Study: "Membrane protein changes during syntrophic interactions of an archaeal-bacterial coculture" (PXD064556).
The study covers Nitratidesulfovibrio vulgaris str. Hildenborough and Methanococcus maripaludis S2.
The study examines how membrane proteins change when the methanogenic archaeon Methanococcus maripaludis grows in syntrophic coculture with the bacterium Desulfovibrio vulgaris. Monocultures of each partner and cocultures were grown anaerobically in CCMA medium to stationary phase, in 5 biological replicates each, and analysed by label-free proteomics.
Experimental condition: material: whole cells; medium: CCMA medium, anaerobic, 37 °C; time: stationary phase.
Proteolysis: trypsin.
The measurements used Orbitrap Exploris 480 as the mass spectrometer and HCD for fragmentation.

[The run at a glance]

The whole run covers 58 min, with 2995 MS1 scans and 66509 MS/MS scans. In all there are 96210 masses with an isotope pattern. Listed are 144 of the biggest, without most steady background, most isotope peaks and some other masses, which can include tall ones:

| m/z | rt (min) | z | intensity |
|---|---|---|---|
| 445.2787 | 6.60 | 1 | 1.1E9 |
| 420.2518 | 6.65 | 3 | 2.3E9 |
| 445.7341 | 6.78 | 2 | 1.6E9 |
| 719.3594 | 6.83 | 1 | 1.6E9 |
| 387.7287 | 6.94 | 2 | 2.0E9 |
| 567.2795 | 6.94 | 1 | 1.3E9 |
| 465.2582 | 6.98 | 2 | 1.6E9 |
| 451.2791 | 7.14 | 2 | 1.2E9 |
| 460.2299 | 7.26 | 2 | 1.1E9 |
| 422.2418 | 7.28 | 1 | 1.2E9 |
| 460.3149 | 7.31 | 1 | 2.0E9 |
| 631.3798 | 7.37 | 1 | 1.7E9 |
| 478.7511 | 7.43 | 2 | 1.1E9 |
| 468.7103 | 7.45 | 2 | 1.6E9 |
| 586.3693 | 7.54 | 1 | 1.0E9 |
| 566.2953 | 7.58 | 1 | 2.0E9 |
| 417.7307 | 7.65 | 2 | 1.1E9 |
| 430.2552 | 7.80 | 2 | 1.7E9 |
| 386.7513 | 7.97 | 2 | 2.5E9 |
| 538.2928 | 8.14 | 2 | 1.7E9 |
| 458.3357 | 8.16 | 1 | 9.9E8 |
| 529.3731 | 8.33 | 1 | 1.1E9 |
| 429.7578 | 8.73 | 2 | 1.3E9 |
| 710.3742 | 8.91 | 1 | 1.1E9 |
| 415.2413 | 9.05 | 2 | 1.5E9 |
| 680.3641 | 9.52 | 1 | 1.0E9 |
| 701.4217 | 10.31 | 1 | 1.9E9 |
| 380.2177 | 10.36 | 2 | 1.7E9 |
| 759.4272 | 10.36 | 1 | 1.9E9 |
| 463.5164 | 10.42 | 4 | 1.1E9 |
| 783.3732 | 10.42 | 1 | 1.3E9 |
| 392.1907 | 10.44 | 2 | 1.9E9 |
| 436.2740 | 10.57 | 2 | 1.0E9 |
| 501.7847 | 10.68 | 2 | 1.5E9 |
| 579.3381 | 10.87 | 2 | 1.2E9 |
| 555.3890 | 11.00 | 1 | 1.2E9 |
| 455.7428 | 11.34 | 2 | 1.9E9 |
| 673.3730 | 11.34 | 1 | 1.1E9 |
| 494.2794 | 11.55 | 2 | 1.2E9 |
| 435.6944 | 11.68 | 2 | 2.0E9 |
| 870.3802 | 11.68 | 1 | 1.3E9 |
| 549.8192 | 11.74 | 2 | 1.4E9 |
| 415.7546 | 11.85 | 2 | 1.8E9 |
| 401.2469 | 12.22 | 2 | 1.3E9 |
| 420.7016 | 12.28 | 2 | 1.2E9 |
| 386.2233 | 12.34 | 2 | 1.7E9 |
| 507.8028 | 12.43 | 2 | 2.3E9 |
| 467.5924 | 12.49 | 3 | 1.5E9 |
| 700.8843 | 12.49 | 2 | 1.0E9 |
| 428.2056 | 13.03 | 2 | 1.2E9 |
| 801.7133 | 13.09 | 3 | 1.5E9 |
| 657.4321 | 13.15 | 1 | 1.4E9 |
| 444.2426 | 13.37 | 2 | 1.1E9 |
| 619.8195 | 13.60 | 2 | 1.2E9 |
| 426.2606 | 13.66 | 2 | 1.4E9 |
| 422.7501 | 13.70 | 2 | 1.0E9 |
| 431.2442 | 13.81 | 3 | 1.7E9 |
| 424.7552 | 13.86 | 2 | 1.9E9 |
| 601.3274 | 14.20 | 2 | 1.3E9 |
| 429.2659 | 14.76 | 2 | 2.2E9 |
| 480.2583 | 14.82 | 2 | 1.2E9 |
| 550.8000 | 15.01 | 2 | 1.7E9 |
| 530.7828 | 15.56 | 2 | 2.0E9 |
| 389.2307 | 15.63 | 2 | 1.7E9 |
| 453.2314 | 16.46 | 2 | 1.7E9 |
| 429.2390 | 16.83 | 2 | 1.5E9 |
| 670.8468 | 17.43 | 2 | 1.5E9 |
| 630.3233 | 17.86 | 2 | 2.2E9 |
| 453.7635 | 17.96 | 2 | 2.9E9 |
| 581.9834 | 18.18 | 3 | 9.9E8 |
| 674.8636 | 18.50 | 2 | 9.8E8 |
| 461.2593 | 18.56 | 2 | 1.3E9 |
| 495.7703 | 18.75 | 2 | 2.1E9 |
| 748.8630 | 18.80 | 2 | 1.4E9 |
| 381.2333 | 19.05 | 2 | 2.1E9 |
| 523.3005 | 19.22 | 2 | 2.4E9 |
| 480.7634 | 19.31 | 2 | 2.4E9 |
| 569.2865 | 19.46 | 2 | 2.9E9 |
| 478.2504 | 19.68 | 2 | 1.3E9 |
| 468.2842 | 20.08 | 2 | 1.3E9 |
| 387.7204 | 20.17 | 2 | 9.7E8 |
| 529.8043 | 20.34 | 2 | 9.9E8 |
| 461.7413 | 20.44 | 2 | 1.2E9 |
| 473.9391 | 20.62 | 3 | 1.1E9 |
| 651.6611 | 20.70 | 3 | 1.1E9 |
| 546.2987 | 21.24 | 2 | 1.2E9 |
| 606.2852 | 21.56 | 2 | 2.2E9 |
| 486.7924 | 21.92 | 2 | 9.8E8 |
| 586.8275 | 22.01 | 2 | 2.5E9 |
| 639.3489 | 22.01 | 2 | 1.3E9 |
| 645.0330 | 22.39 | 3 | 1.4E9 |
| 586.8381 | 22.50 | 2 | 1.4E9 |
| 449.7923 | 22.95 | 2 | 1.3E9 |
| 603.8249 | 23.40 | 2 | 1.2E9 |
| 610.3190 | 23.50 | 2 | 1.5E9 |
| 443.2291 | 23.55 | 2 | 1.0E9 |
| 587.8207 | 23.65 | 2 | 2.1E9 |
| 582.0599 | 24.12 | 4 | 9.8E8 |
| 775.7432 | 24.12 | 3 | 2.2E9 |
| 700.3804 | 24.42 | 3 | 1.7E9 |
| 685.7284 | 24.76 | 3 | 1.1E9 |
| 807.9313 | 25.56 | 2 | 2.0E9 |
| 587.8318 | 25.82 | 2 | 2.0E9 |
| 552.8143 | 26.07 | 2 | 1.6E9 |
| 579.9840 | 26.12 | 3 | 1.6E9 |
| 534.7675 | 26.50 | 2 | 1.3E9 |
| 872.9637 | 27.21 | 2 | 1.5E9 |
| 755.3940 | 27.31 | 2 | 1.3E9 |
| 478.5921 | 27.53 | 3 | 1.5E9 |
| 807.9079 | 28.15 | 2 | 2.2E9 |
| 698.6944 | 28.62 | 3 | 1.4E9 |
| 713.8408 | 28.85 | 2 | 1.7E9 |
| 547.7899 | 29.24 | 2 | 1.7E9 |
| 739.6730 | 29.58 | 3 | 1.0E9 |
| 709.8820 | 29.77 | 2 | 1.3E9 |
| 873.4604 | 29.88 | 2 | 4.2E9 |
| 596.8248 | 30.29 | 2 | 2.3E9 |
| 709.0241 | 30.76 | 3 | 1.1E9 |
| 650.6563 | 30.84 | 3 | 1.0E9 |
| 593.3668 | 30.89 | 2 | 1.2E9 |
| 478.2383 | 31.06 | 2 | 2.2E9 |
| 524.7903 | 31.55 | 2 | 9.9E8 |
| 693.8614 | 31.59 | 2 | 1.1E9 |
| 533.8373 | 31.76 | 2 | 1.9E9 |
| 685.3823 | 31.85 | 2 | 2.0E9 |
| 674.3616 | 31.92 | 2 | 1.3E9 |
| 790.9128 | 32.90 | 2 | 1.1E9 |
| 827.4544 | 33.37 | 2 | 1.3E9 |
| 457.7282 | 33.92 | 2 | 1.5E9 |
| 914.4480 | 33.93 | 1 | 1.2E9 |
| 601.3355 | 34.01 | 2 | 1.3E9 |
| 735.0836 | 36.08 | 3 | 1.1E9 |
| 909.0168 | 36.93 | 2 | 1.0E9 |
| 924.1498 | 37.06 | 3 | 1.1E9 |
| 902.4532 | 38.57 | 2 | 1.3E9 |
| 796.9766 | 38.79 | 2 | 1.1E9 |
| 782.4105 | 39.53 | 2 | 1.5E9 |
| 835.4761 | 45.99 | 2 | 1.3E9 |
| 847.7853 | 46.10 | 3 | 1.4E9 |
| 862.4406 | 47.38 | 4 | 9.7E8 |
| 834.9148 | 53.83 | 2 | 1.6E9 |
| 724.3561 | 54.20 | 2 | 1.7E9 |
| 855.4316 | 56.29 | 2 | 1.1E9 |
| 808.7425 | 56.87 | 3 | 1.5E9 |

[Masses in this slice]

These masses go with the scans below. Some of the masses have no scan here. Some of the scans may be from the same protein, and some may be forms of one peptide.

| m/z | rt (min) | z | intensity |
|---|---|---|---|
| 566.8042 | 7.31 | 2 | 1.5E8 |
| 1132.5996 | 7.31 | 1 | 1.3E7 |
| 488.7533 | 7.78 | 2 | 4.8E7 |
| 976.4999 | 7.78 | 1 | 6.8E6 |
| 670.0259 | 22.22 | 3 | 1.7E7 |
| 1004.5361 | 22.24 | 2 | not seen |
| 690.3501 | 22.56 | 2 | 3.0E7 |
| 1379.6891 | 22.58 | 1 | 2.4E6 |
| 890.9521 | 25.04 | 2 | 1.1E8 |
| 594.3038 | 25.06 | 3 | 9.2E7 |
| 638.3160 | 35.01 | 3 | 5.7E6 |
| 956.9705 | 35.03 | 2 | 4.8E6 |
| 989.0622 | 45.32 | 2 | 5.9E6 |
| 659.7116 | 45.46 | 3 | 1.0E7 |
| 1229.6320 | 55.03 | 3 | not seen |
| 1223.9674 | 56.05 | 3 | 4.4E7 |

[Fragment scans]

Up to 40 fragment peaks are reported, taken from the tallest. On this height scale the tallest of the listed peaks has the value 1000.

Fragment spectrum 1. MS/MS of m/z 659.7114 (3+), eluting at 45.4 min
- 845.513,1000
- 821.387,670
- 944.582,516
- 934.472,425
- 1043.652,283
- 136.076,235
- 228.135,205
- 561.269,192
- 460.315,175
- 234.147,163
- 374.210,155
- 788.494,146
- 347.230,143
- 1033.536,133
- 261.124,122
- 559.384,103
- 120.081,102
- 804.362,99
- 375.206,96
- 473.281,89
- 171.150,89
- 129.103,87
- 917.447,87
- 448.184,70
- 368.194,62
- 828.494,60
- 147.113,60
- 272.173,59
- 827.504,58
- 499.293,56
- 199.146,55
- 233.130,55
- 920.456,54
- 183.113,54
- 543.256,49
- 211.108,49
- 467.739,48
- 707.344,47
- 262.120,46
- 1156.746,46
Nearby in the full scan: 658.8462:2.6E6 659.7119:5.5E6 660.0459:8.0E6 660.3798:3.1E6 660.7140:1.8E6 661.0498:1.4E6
Matches: {"INFADPYIVVGQTVLLSK": "secure"}
Peak annotations:
- 120.081: immonium F
- 129.103: y1-H2O
- 136.076: immonium Y
- 147.113: y1
- 171.150: int(VV-CO)
- 199.146: int(VV)
- 211.108: b2-NH3
- 228.135: b2
- 233.130: int(PY-CO)
- 234.147: y2
- 261.124: int(PY)
- 262.120: int(NF)
- 347.230: y3
- 374.210: int(PYI)
- 375.206: b3
- 448.184: int(NFAD)
- 460.315: y4
- 473.281: int(PYIV)
- 543.256: b5-H2O
- 559.384: y5
- 561.269: b5
- 788.494: y7
- 804.362: b7-NH3
- 821.387: b7
- 827.504: y8-H2O
- 828.494: y8-NH3
- 845.513: y8
- 917.447: b8-NH3
- 934.472: b8
- 944.582: y9
- 1033.536: b9
- 1043.652: y10
- 1156.746: y11

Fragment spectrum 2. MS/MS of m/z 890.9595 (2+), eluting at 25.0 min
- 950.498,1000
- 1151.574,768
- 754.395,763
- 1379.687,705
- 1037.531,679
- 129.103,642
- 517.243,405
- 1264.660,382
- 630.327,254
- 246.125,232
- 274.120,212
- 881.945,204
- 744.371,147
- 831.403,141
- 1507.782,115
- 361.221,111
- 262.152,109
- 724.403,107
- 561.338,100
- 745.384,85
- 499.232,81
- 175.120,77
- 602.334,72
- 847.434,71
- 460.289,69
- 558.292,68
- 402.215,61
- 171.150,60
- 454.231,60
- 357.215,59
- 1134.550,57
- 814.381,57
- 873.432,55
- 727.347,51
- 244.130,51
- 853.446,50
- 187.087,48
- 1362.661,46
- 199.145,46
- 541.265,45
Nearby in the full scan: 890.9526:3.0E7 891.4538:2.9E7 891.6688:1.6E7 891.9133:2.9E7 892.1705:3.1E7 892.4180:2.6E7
Matches: {"SWKDLNSPEYTVVSR": "probable"}
Peak annotations:
- 171.150: int(VV-CO)
- 175.120: y1
- 199.145: int(VV)
- 244.130: int(KD)
- 246.125: a2
- 262.152: y2
- 274.120: b2
- 357.215: int(KDL)
- 361.221: y3
- 402.215: b3
- 460.289: y4
- 499.232: b4-H2O
- 517.243: b4
- 561.338: y5
- 602.334: a5
- 630.327: b5
- 724.403: y6
- 727.347: b6-NH3
- 744.371: b6
- 745.384: y13-H2O++
- 754.395: y13++
- 814.381: b7-NH3
- 831.403: b7
- 847.434: y14++
- 853.446: y7
- 881.945: p-H2O++
- 950.498: y8
- 1037.531: y9
- 1134.550: y10-NH3
- 1151.574: y10
- 1264.660: y11
- 1362.661: y12-NH3
- 1379.687: y12
- 1507.782: y13

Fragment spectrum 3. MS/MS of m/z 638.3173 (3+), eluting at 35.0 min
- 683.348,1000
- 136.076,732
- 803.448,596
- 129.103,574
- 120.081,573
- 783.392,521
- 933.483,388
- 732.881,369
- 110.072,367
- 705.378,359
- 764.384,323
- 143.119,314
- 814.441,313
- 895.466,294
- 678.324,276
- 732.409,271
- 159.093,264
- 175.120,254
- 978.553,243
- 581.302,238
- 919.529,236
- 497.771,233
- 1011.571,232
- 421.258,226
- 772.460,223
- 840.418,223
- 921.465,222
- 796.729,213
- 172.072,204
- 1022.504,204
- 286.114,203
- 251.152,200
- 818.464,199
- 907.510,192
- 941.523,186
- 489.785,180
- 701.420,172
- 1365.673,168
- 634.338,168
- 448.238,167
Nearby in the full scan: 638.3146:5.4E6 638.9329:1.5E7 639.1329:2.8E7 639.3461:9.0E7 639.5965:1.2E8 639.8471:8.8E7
Matches: {"NGNYVGFDIDIAKEMAR": "secure"}
Peak annotations:
- 120.081: immonium F
- 136.076: immonium Y
- 172.072: b2
- 175.120: y1
- 286.114: b3
- 581.302: y10++
- 634.338: y5
- 683.348: y12++
- 705.378: y6
- 732.881: y13++
- 818.464: y7
- 933.483: y8
- 1365.673: y12
Apparently also in the isolation window: AVLHPVDAPPAEWKNPLDAFTHTLEHER (5+, m/z 638.93): b4 421.258, b7 732.409, b8 803.448, y8 1022.504

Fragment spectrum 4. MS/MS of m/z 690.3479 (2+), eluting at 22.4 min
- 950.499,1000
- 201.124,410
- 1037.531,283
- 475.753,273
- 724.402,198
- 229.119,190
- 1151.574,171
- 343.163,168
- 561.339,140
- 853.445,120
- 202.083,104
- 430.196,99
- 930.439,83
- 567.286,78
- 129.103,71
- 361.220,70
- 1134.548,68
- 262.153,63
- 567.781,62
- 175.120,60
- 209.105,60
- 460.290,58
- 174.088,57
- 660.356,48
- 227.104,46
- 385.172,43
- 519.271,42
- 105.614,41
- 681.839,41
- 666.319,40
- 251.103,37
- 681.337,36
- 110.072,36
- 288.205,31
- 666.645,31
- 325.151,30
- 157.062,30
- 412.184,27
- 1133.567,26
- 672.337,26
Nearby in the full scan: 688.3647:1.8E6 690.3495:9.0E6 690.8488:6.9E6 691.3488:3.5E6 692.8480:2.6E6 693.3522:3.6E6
Against scan 2, this peptide measures about 401.22 Da lighter. The peaks in common include scan 2's y3, y4, y5, y6, y7, y8, y9 and y10.
Matches: {"DLNSPEYTVVSR": "secure"}
Peak annotations:
- 174.088: int(NS-CO)
- 175.120: y1
- 201.124: a2
- 202.083: int(NS)
- 227.104: int(PE)
- 229.119: b2
- 262.153: y2
- 325.151: b3-H2O
- 343.163: b3
- 361.220: y3
- 412.184: b4-H2O
- 430.196: b4
- 460.290: y4
- 475.753: y8++
- 519.271: y9++
- 561.339: y5
- 567.286: y10-H2O++
- 567.781: y10-NH3++
- 681.337: p-H2O++
- 681.839: p-NH3++
- 724.402: y6
- 853.445: y7
- 950.499: y8
- 1037.531: y9
- 1133.567: y10-H2O
- 1134.548: y10-NH3
- 1151.574: y10

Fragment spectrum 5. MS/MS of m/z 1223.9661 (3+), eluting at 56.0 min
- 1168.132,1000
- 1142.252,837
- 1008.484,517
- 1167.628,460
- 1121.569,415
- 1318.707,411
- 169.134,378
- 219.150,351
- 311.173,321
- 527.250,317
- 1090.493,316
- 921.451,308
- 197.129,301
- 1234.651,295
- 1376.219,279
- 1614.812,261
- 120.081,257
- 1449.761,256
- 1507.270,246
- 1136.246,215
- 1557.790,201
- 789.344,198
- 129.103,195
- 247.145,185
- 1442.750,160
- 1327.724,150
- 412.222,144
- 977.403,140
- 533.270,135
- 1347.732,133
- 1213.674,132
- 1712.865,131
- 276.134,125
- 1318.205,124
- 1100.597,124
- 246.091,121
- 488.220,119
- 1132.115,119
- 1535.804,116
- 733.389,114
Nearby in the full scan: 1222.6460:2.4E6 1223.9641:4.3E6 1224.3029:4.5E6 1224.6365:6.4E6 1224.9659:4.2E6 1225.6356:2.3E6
Matches: {"FVPVNTDFDGMIPALLSDKFDIIISGMTVTQER": "probable"}
Peak annotations:
- 120.081: immonium F
- 219.150: a2
- 247.145: b2
- 311.173: int(PVN)
- 412.222: int(PVNT)
- 527.250: int(PVNTD)
- 533.270: y4
- 733.389: y6
- 921.451: y8
- 1008.484: y9
- 1121.569: y10
- 1167.628: y21++
- 1168.132: y21++ isotope
- 1234.651: y11
- 1318.205: y24++
- 1347.732: y12
- 1712.865: b16-H2O

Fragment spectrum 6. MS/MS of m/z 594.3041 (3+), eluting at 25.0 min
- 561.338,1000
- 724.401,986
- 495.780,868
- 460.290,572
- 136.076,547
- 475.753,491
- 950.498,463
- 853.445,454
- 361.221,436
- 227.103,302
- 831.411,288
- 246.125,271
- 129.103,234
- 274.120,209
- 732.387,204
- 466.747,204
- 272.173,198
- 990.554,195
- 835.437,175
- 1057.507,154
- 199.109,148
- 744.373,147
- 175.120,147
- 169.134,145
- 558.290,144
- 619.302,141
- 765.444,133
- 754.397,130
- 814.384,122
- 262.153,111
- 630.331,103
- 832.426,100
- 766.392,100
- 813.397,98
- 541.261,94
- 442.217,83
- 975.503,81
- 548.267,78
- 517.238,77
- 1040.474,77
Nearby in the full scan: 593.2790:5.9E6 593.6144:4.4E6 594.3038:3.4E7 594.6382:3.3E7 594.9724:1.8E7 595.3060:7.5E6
The same neutral mass as scan 2, at another charge and at about the same time. Recurring here: scan 2's y2, y3, y4, y5, y6, y7, y8 and y13++.
Matches: {"SWKDLNSPEYTVVSR": "secure"}
Peak annotations:
- 136.076: immonium Y
- 175.120: y1
- 199.109: int(PE-CO)
- 227.103: int(PE)
- 246.125: a2
- 262.153: y2
- 274.120: b2
- 361.221: y3
- 460.290: y4
- 466.747: y8-H2O++
- 475.753: y8++
- 517.238: b4
- 561.338: y5
- 630.331: b5
- 724.401: y6
- 744.373: b6
- 754.397: y13++
- 813.397: b7-H2O
- 814.384: b7-NH3
- 831.411: b7
- 835.437: y7-H2O
- 853.445: y7
- 950.498: y8
- 1040.474: b9-NH3
- 1057.507: b9

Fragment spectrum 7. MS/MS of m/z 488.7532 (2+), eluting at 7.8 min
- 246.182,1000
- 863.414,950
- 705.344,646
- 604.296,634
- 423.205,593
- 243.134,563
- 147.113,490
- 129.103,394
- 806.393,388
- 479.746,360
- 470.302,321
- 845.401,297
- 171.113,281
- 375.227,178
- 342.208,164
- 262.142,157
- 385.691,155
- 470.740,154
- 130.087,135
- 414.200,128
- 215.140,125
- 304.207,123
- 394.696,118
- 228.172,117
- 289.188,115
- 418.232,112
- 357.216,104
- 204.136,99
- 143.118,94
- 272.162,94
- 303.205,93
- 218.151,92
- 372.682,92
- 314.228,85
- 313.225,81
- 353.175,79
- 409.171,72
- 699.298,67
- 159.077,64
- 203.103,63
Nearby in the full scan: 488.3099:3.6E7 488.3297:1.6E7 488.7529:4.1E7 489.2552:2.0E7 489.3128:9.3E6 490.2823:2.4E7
Matches: {"LGTTGEEAAK": "secure"}
Peak annotations:
- 129.103: y1-H2O
- 130.087: y1-NH3
- 143.118: a2
- 147.113: y1
- 159.077: int(GT)
- 171.113: b2
- 203.103: int(TT)
- 218.151: y2
- 272.162: b3
- 289.188: y3
- 353.175: y7++
- 394.696: y8-H2O++
- 418.232: y4
- 423.205: y9-H2O++
- 479.746: p-H2O++
- 604.296: y6
- 705.344: y7
- 806.393: y8
- 845.401: y9-H2O
- 863.414: y9

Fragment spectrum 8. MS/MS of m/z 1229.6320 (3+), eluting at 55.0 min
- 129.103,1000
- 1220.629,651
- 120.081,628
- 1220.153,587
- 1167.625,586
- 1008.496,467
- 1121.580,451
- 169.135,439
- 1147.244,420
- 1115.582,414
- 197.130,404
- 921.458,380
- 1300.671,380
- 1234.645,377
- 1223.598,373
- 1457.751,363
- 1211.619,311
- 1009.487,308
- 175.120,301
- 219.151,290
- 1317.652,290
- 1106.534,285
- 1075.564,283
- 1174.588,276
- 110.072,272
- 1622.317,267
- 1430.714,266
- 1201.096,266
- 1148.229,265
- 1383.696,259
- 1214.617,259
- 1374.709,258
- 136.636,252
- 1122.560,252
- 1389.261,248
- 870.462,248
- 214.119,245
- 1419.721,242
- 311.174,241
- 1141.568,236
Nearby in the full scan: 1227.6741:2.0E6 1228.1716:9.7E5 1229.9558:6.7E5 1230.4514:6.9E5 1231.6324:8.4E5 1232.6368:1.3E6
Matches: {"FVPVNTDFDGM[Oxidation]IPALLSDKFDIIISGMTVTQER as its M+1 isotope": "probable"}
Peak annotations:
- 120.081: immonium F
- 175.120: y1
- 219.151: a2
- 311.174: int(PVN)
- 921.458: y8
- 1008.496: y9
- 1121.580: y10
- 1167.625: y21++
- 1223.598: p-NH3+++
- 1234.645: y11
- 1374.709: b25-NH3++
- 1383.696: y25++
- 1622.317: y29++

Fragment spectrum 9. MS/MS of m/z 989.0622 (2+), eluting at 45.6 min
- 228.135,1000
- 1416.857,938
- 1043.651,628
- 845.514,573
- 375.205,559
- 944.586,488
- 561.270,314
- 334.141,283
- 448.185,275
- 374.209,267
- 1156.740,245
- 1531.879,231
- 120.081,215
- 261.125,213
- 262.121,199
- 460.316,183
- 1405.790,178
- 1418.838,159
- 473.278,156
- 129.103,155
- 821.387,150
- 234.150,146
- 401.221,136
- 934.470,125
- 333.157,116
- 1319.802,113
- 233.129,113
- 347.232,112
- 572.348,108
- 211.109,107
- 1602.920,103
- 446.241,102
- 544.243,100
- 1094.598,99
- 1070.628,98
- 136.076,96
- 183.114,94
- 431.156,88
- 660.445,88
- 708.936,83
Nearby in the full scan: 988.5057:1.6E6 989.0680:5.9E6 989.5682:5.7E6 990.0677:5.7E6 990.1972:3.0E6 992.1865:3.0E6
Same neutral mass as scan 1, at another charge and at about the same time. Shared peaks include that scan's b7, b8, y3, y4, y8, y9, y10 and y11.
Matches: {"INFADPYIVVGQTVLLSK": "secure"}
Peak annotations:
- 120.081: immonium F
- 129.103: y1-H2O
- 136.076: immonium Y
- 211.109: b2-NH3
- 228.135: b2
- 233.129: int(PY-CO)
- 261.125: int(PY)
- 262.121: int(NF)
- 333.157: int(NFA)
- 334.141: int(FAD)
- 347.232: y3
- 374.209: int(PYI)
- 375.205: b3
- 446.241: b4
- 448.185: int(NFAD)
- 460.316: y4
- 473.278: int(PYIV)
- 544.243: b5-NH3
- 561.270: b5
- 572.348: int(PYIVV)
- 708.936: y13++
- 821.387: b7
- 845.514: y8
- 934.470: b8
- 944.586: y9
- 1043.651: y10
- 1156.740: y11
- 1319.802: y12
- 1416.857: y13
- 1531.879: y14
- 1602.920: y15

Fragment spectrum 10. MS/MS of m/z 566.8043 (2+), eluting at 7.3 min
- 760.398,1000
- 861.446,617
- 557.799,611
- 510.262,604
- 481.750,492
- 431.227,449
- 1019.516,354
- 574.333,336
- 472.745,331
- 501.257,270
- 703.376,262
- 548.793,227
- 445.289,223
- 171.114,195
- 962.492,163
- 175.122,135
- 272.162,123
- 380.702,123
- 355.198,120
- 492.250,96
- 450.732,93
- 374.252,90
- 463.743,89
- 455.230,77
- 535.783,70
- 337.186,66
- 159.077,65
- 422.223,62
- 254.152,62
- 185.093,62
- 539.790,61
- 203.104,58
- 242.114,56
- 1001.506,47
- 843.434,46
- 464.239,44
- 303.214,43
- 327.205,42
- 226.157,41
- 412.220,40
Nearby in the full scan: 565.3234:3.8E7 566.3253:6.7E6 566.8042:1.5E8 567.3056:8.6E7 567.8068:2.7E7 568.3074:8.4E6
Relative to scan 7, the neutral mass is about 156.10 Da heavier. Recurring here: scan 7's b2 and b3. Shifted by that mass: scan 7's y1 to 303.214 (y2 here), y2 to 374.252 (y3 here), y3 to 445.289 (y4 here), y4 to 574.333 (y5 here), y6 to 760.398 (y7 here).
Matches: {"LGTTGEEAAKR": "secure"}
Peak annotations:
- 159.077: int(GT)
- 171.114: b2
- 175.122: y1
- 185.093: int(TT-H2O)
- 203.104: int(TT)
- 254.152: b3-H2O
- 272.162: b3
- 303.214: y2
- 355.198: b4-H2O
- 374.252: y3
- 380.702: y7++
- 412.220: b5-H2O
- 422.223: y8-H2O++
- 431.227: y8++
- 445.289: y4
- 472.745: y9-H2O++
- 481.750: y9++
- 501.257: y10-H2O++
- 510.262: y10++
- 557.799: p-H2O++
- 574.333: y5
- 703.376: y6
- 760.398: y7
- 843.434: y8-H2O
- 861.446: y8
- 962.492: y9
- 1001.506: y10-H2O
- 1019.516: y10

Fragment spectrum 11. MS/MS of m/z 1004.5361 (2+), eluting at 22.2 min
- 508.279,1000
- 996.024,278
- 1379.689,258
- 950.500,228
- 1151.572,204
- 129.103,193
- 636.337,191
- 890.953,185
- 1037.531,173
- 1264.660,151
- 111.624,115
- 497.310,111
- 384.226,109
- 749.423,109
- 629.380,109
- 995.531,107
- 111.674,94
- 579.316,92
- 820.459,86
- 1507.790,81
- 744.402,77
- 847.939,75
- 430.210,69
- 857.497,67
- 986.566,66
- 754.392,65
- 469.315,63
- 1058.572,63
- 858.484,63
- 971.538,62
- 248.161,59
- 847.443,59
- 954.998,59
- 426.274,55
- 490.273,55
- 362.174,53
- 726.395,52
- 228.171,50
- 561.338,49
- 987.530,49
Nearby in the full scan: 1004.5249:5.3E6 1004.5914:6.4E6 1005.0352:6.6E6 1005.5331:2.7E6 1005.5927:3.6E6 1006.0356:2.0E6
Relative to scan 2, the neutral mass is about 227.15 Da heavier. Shared peaks include scan 2's y8, y9, y10, y11, y12, y13, y13++ and y14++. Shifted by that mass: scan 2's b3 to 629.380 (b5 here), b4 to 744.402 (b6 here), b5 to 857.497 (b7 here), b6 to 971.538 (b8 here), b7 to 1058.572 (b9 here).
Matches: {"VKSWKDLNSPEYTVVSR": "secure"}
Peak annotations:
- 228.171: b2
- 430.210: int(WKD)
- 561.338: y5
- 629.380: b5
- 726.395: b6-H2O
- 744.402: b6
- 754.392: y13++
- 847.443: y14++
- 847.939: y14++ isotope
- 857.497: b7
- 890.953: y15++
- 950.500: y8
- 954.998: y16++
- 971.538: b8
- 995.531: p-H2O++
- 996.024: p-NH3++
- 1037.531: y9
- 1058.572: b9
- 1151.572: y10
- 1264.660: y11
- 1379.689: y12
- 1507.790: y13

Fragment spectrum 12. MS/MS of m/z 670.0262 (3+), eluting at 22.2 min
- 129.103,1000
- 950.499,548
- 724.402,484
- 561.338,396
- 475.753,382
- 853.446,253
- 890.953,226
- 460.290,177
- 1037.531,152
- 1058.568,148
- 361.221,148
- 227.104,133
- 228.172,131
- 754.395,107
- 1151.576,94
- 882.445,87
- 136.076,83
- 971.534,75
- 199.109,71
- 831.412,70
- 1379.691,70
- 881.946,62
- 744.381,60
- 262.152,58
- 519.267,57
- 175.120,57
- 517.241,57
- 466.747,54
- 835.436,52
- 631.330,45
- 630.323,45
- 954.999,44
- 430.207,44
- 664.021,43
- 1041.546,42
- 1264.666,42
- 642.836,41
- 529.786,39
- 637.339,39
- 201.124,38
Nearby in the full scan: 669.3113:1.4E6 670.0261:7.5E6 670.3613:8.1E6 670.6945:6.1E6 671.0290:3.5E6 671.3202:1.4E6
Same neutral mass as scan 11, in a different charge state and at about the same time. Recurring here: scan 11's y8, y9, y10, y11, y12, y13++, y15++ and y16++.
Matches: {"VKSWKDLNSPEYTVVSR": "secure"}
Peak annotations:
- 136.076: immonium Y
- 175.120: y1
- 199.109: int(PE-CO)
- 201.124: int(TV)
- 227.104: int(PE)
- 228.172: b2
- 262.152: y2
- 361.221: y3
- 460.290: y4
- 466.747: y8-H2O++
- 475.753: y8++
- 517.241: int(SWKD)
- 519.267: y9++
- 529.786: b9++
- 561.338: y5
- 642.836: b11++
- 664.021: p-H2O+++
- 724.402: y6
- 754.395: y13++
- 835.436: y7-H2O
- 853.446: y7
- 881.946: y15-H2O++
- 882.445: y15-NH3++
- 890.953: y15++
- 950.499: y8
- 954.999: y16++
- 971.534: b8
- 1037.531: y9
- 1041.546: b9-NH3
- 1058.568: b9
- 1151.576: y10
- 1264.666: y11
- 1379.691: y12

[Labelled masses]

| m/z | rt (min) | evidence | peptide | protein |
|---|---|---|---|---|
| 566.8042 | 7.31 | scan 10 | LGTTGEEAAKR | Amino acid ABC transporter, periplasmic amino acid-binding protein (Q72DG3) |
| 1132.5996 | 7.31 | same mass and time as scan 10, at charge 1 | LGTTGEEAAKR | Amino acid ABC transporter, periplasmic amino acid-binding protein (Q72DG3) |
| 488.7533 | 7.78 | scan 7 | LGTTGEEAAK | Amino acid ABC transporter, periplasmic amino acid-binding protein (Q72DG3) |
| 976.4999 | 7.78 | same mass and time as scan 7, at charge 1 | LGTTGEEAAK | Amino acid ABC transporter, periplasmic amino acid-binding protein (Q72DG3) |
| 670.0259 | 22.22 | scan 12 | VKSWKDLNSPEYTVVSR | Amino acid ABC transporter, periplasmic amino acid-binding protein (Q72DG3) |
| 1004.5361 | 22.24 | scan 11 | VKSWKDLNSPEYTVVSR | Amino acid ABC transporter, periplasmic amino acid-binding protein (Q72DG3) |
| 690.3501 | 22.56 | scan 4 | DLNSPEYTVVSR | Amino acid ABC transporter, periplasmic amino acid-binding protein (Q72DG3) |
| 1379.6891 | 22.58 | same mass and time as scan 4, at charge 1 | DLNSPEYTVVSR | Amino acid ABC transporter, periplasmic amino acid-binding protein (Q72DG3) |
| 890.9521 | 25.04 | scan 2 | SWKDLNSPEYTVVSR | Amino acid ABC transporter, periplasmic amino acid-binding protein (Q72DG3) |
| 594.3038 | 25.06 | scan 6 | SWKDLNSPEYTVVSR | Amino acid ABC transporter, periplasmic amino acid-binding protein (Q72DG3) |
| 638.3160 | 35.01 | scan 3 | NGNYVGFDIDIAKEMAR | Amino acid ABC transporter, periplasmic amino acid-binding protein (Q72DG3) |
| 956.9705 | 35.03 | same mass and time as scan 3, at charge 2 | NGNYVGFDIDIAKEMAR | Amino acid ABC transporter, periplasmic amino acid-binding protein (Q72DG3) |
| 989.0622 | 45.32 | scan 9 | INFADPYIVVGQTVLLSK | Amino acid ABC transporter, periplasmic amino acid-binding protein (Q72DG3) |
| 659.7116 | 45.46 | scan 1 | INFADPYIVVGQTVLLSK | Amino acid ABC transporter, periplasmic amino acid-binding protein (Q72DG3) |
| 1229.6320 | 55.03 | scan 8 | FVPVNTDFDGM[Oxidation]IPALLSDKFDIIISGMTVTQER as its M+1 isotope | Amino acid ABC transporter, periplasmic amino acid-binding protein (Q72DG3) |
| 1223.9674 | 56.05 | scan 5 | FVPVNTDFDGMIPALLSDKFDIIISGMTVTQER | Amino acid ABC transporter, periplasmic amino acid-binding protein (Q72DG3) |

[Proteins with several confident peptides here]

- Scans 1, 2, 3, 4, 5, 6, 7, 8, 9, 10, 11 and 12: 8 peptides of Amino acid ABC transporter, periplasmic amino acid-binding protein (DVU_0966, Q72DG3, Nitratidesulfovibrio vulgaris). These scans cover residues 59-75, 81-113, 117-134 and 140-167 of its 272 residues.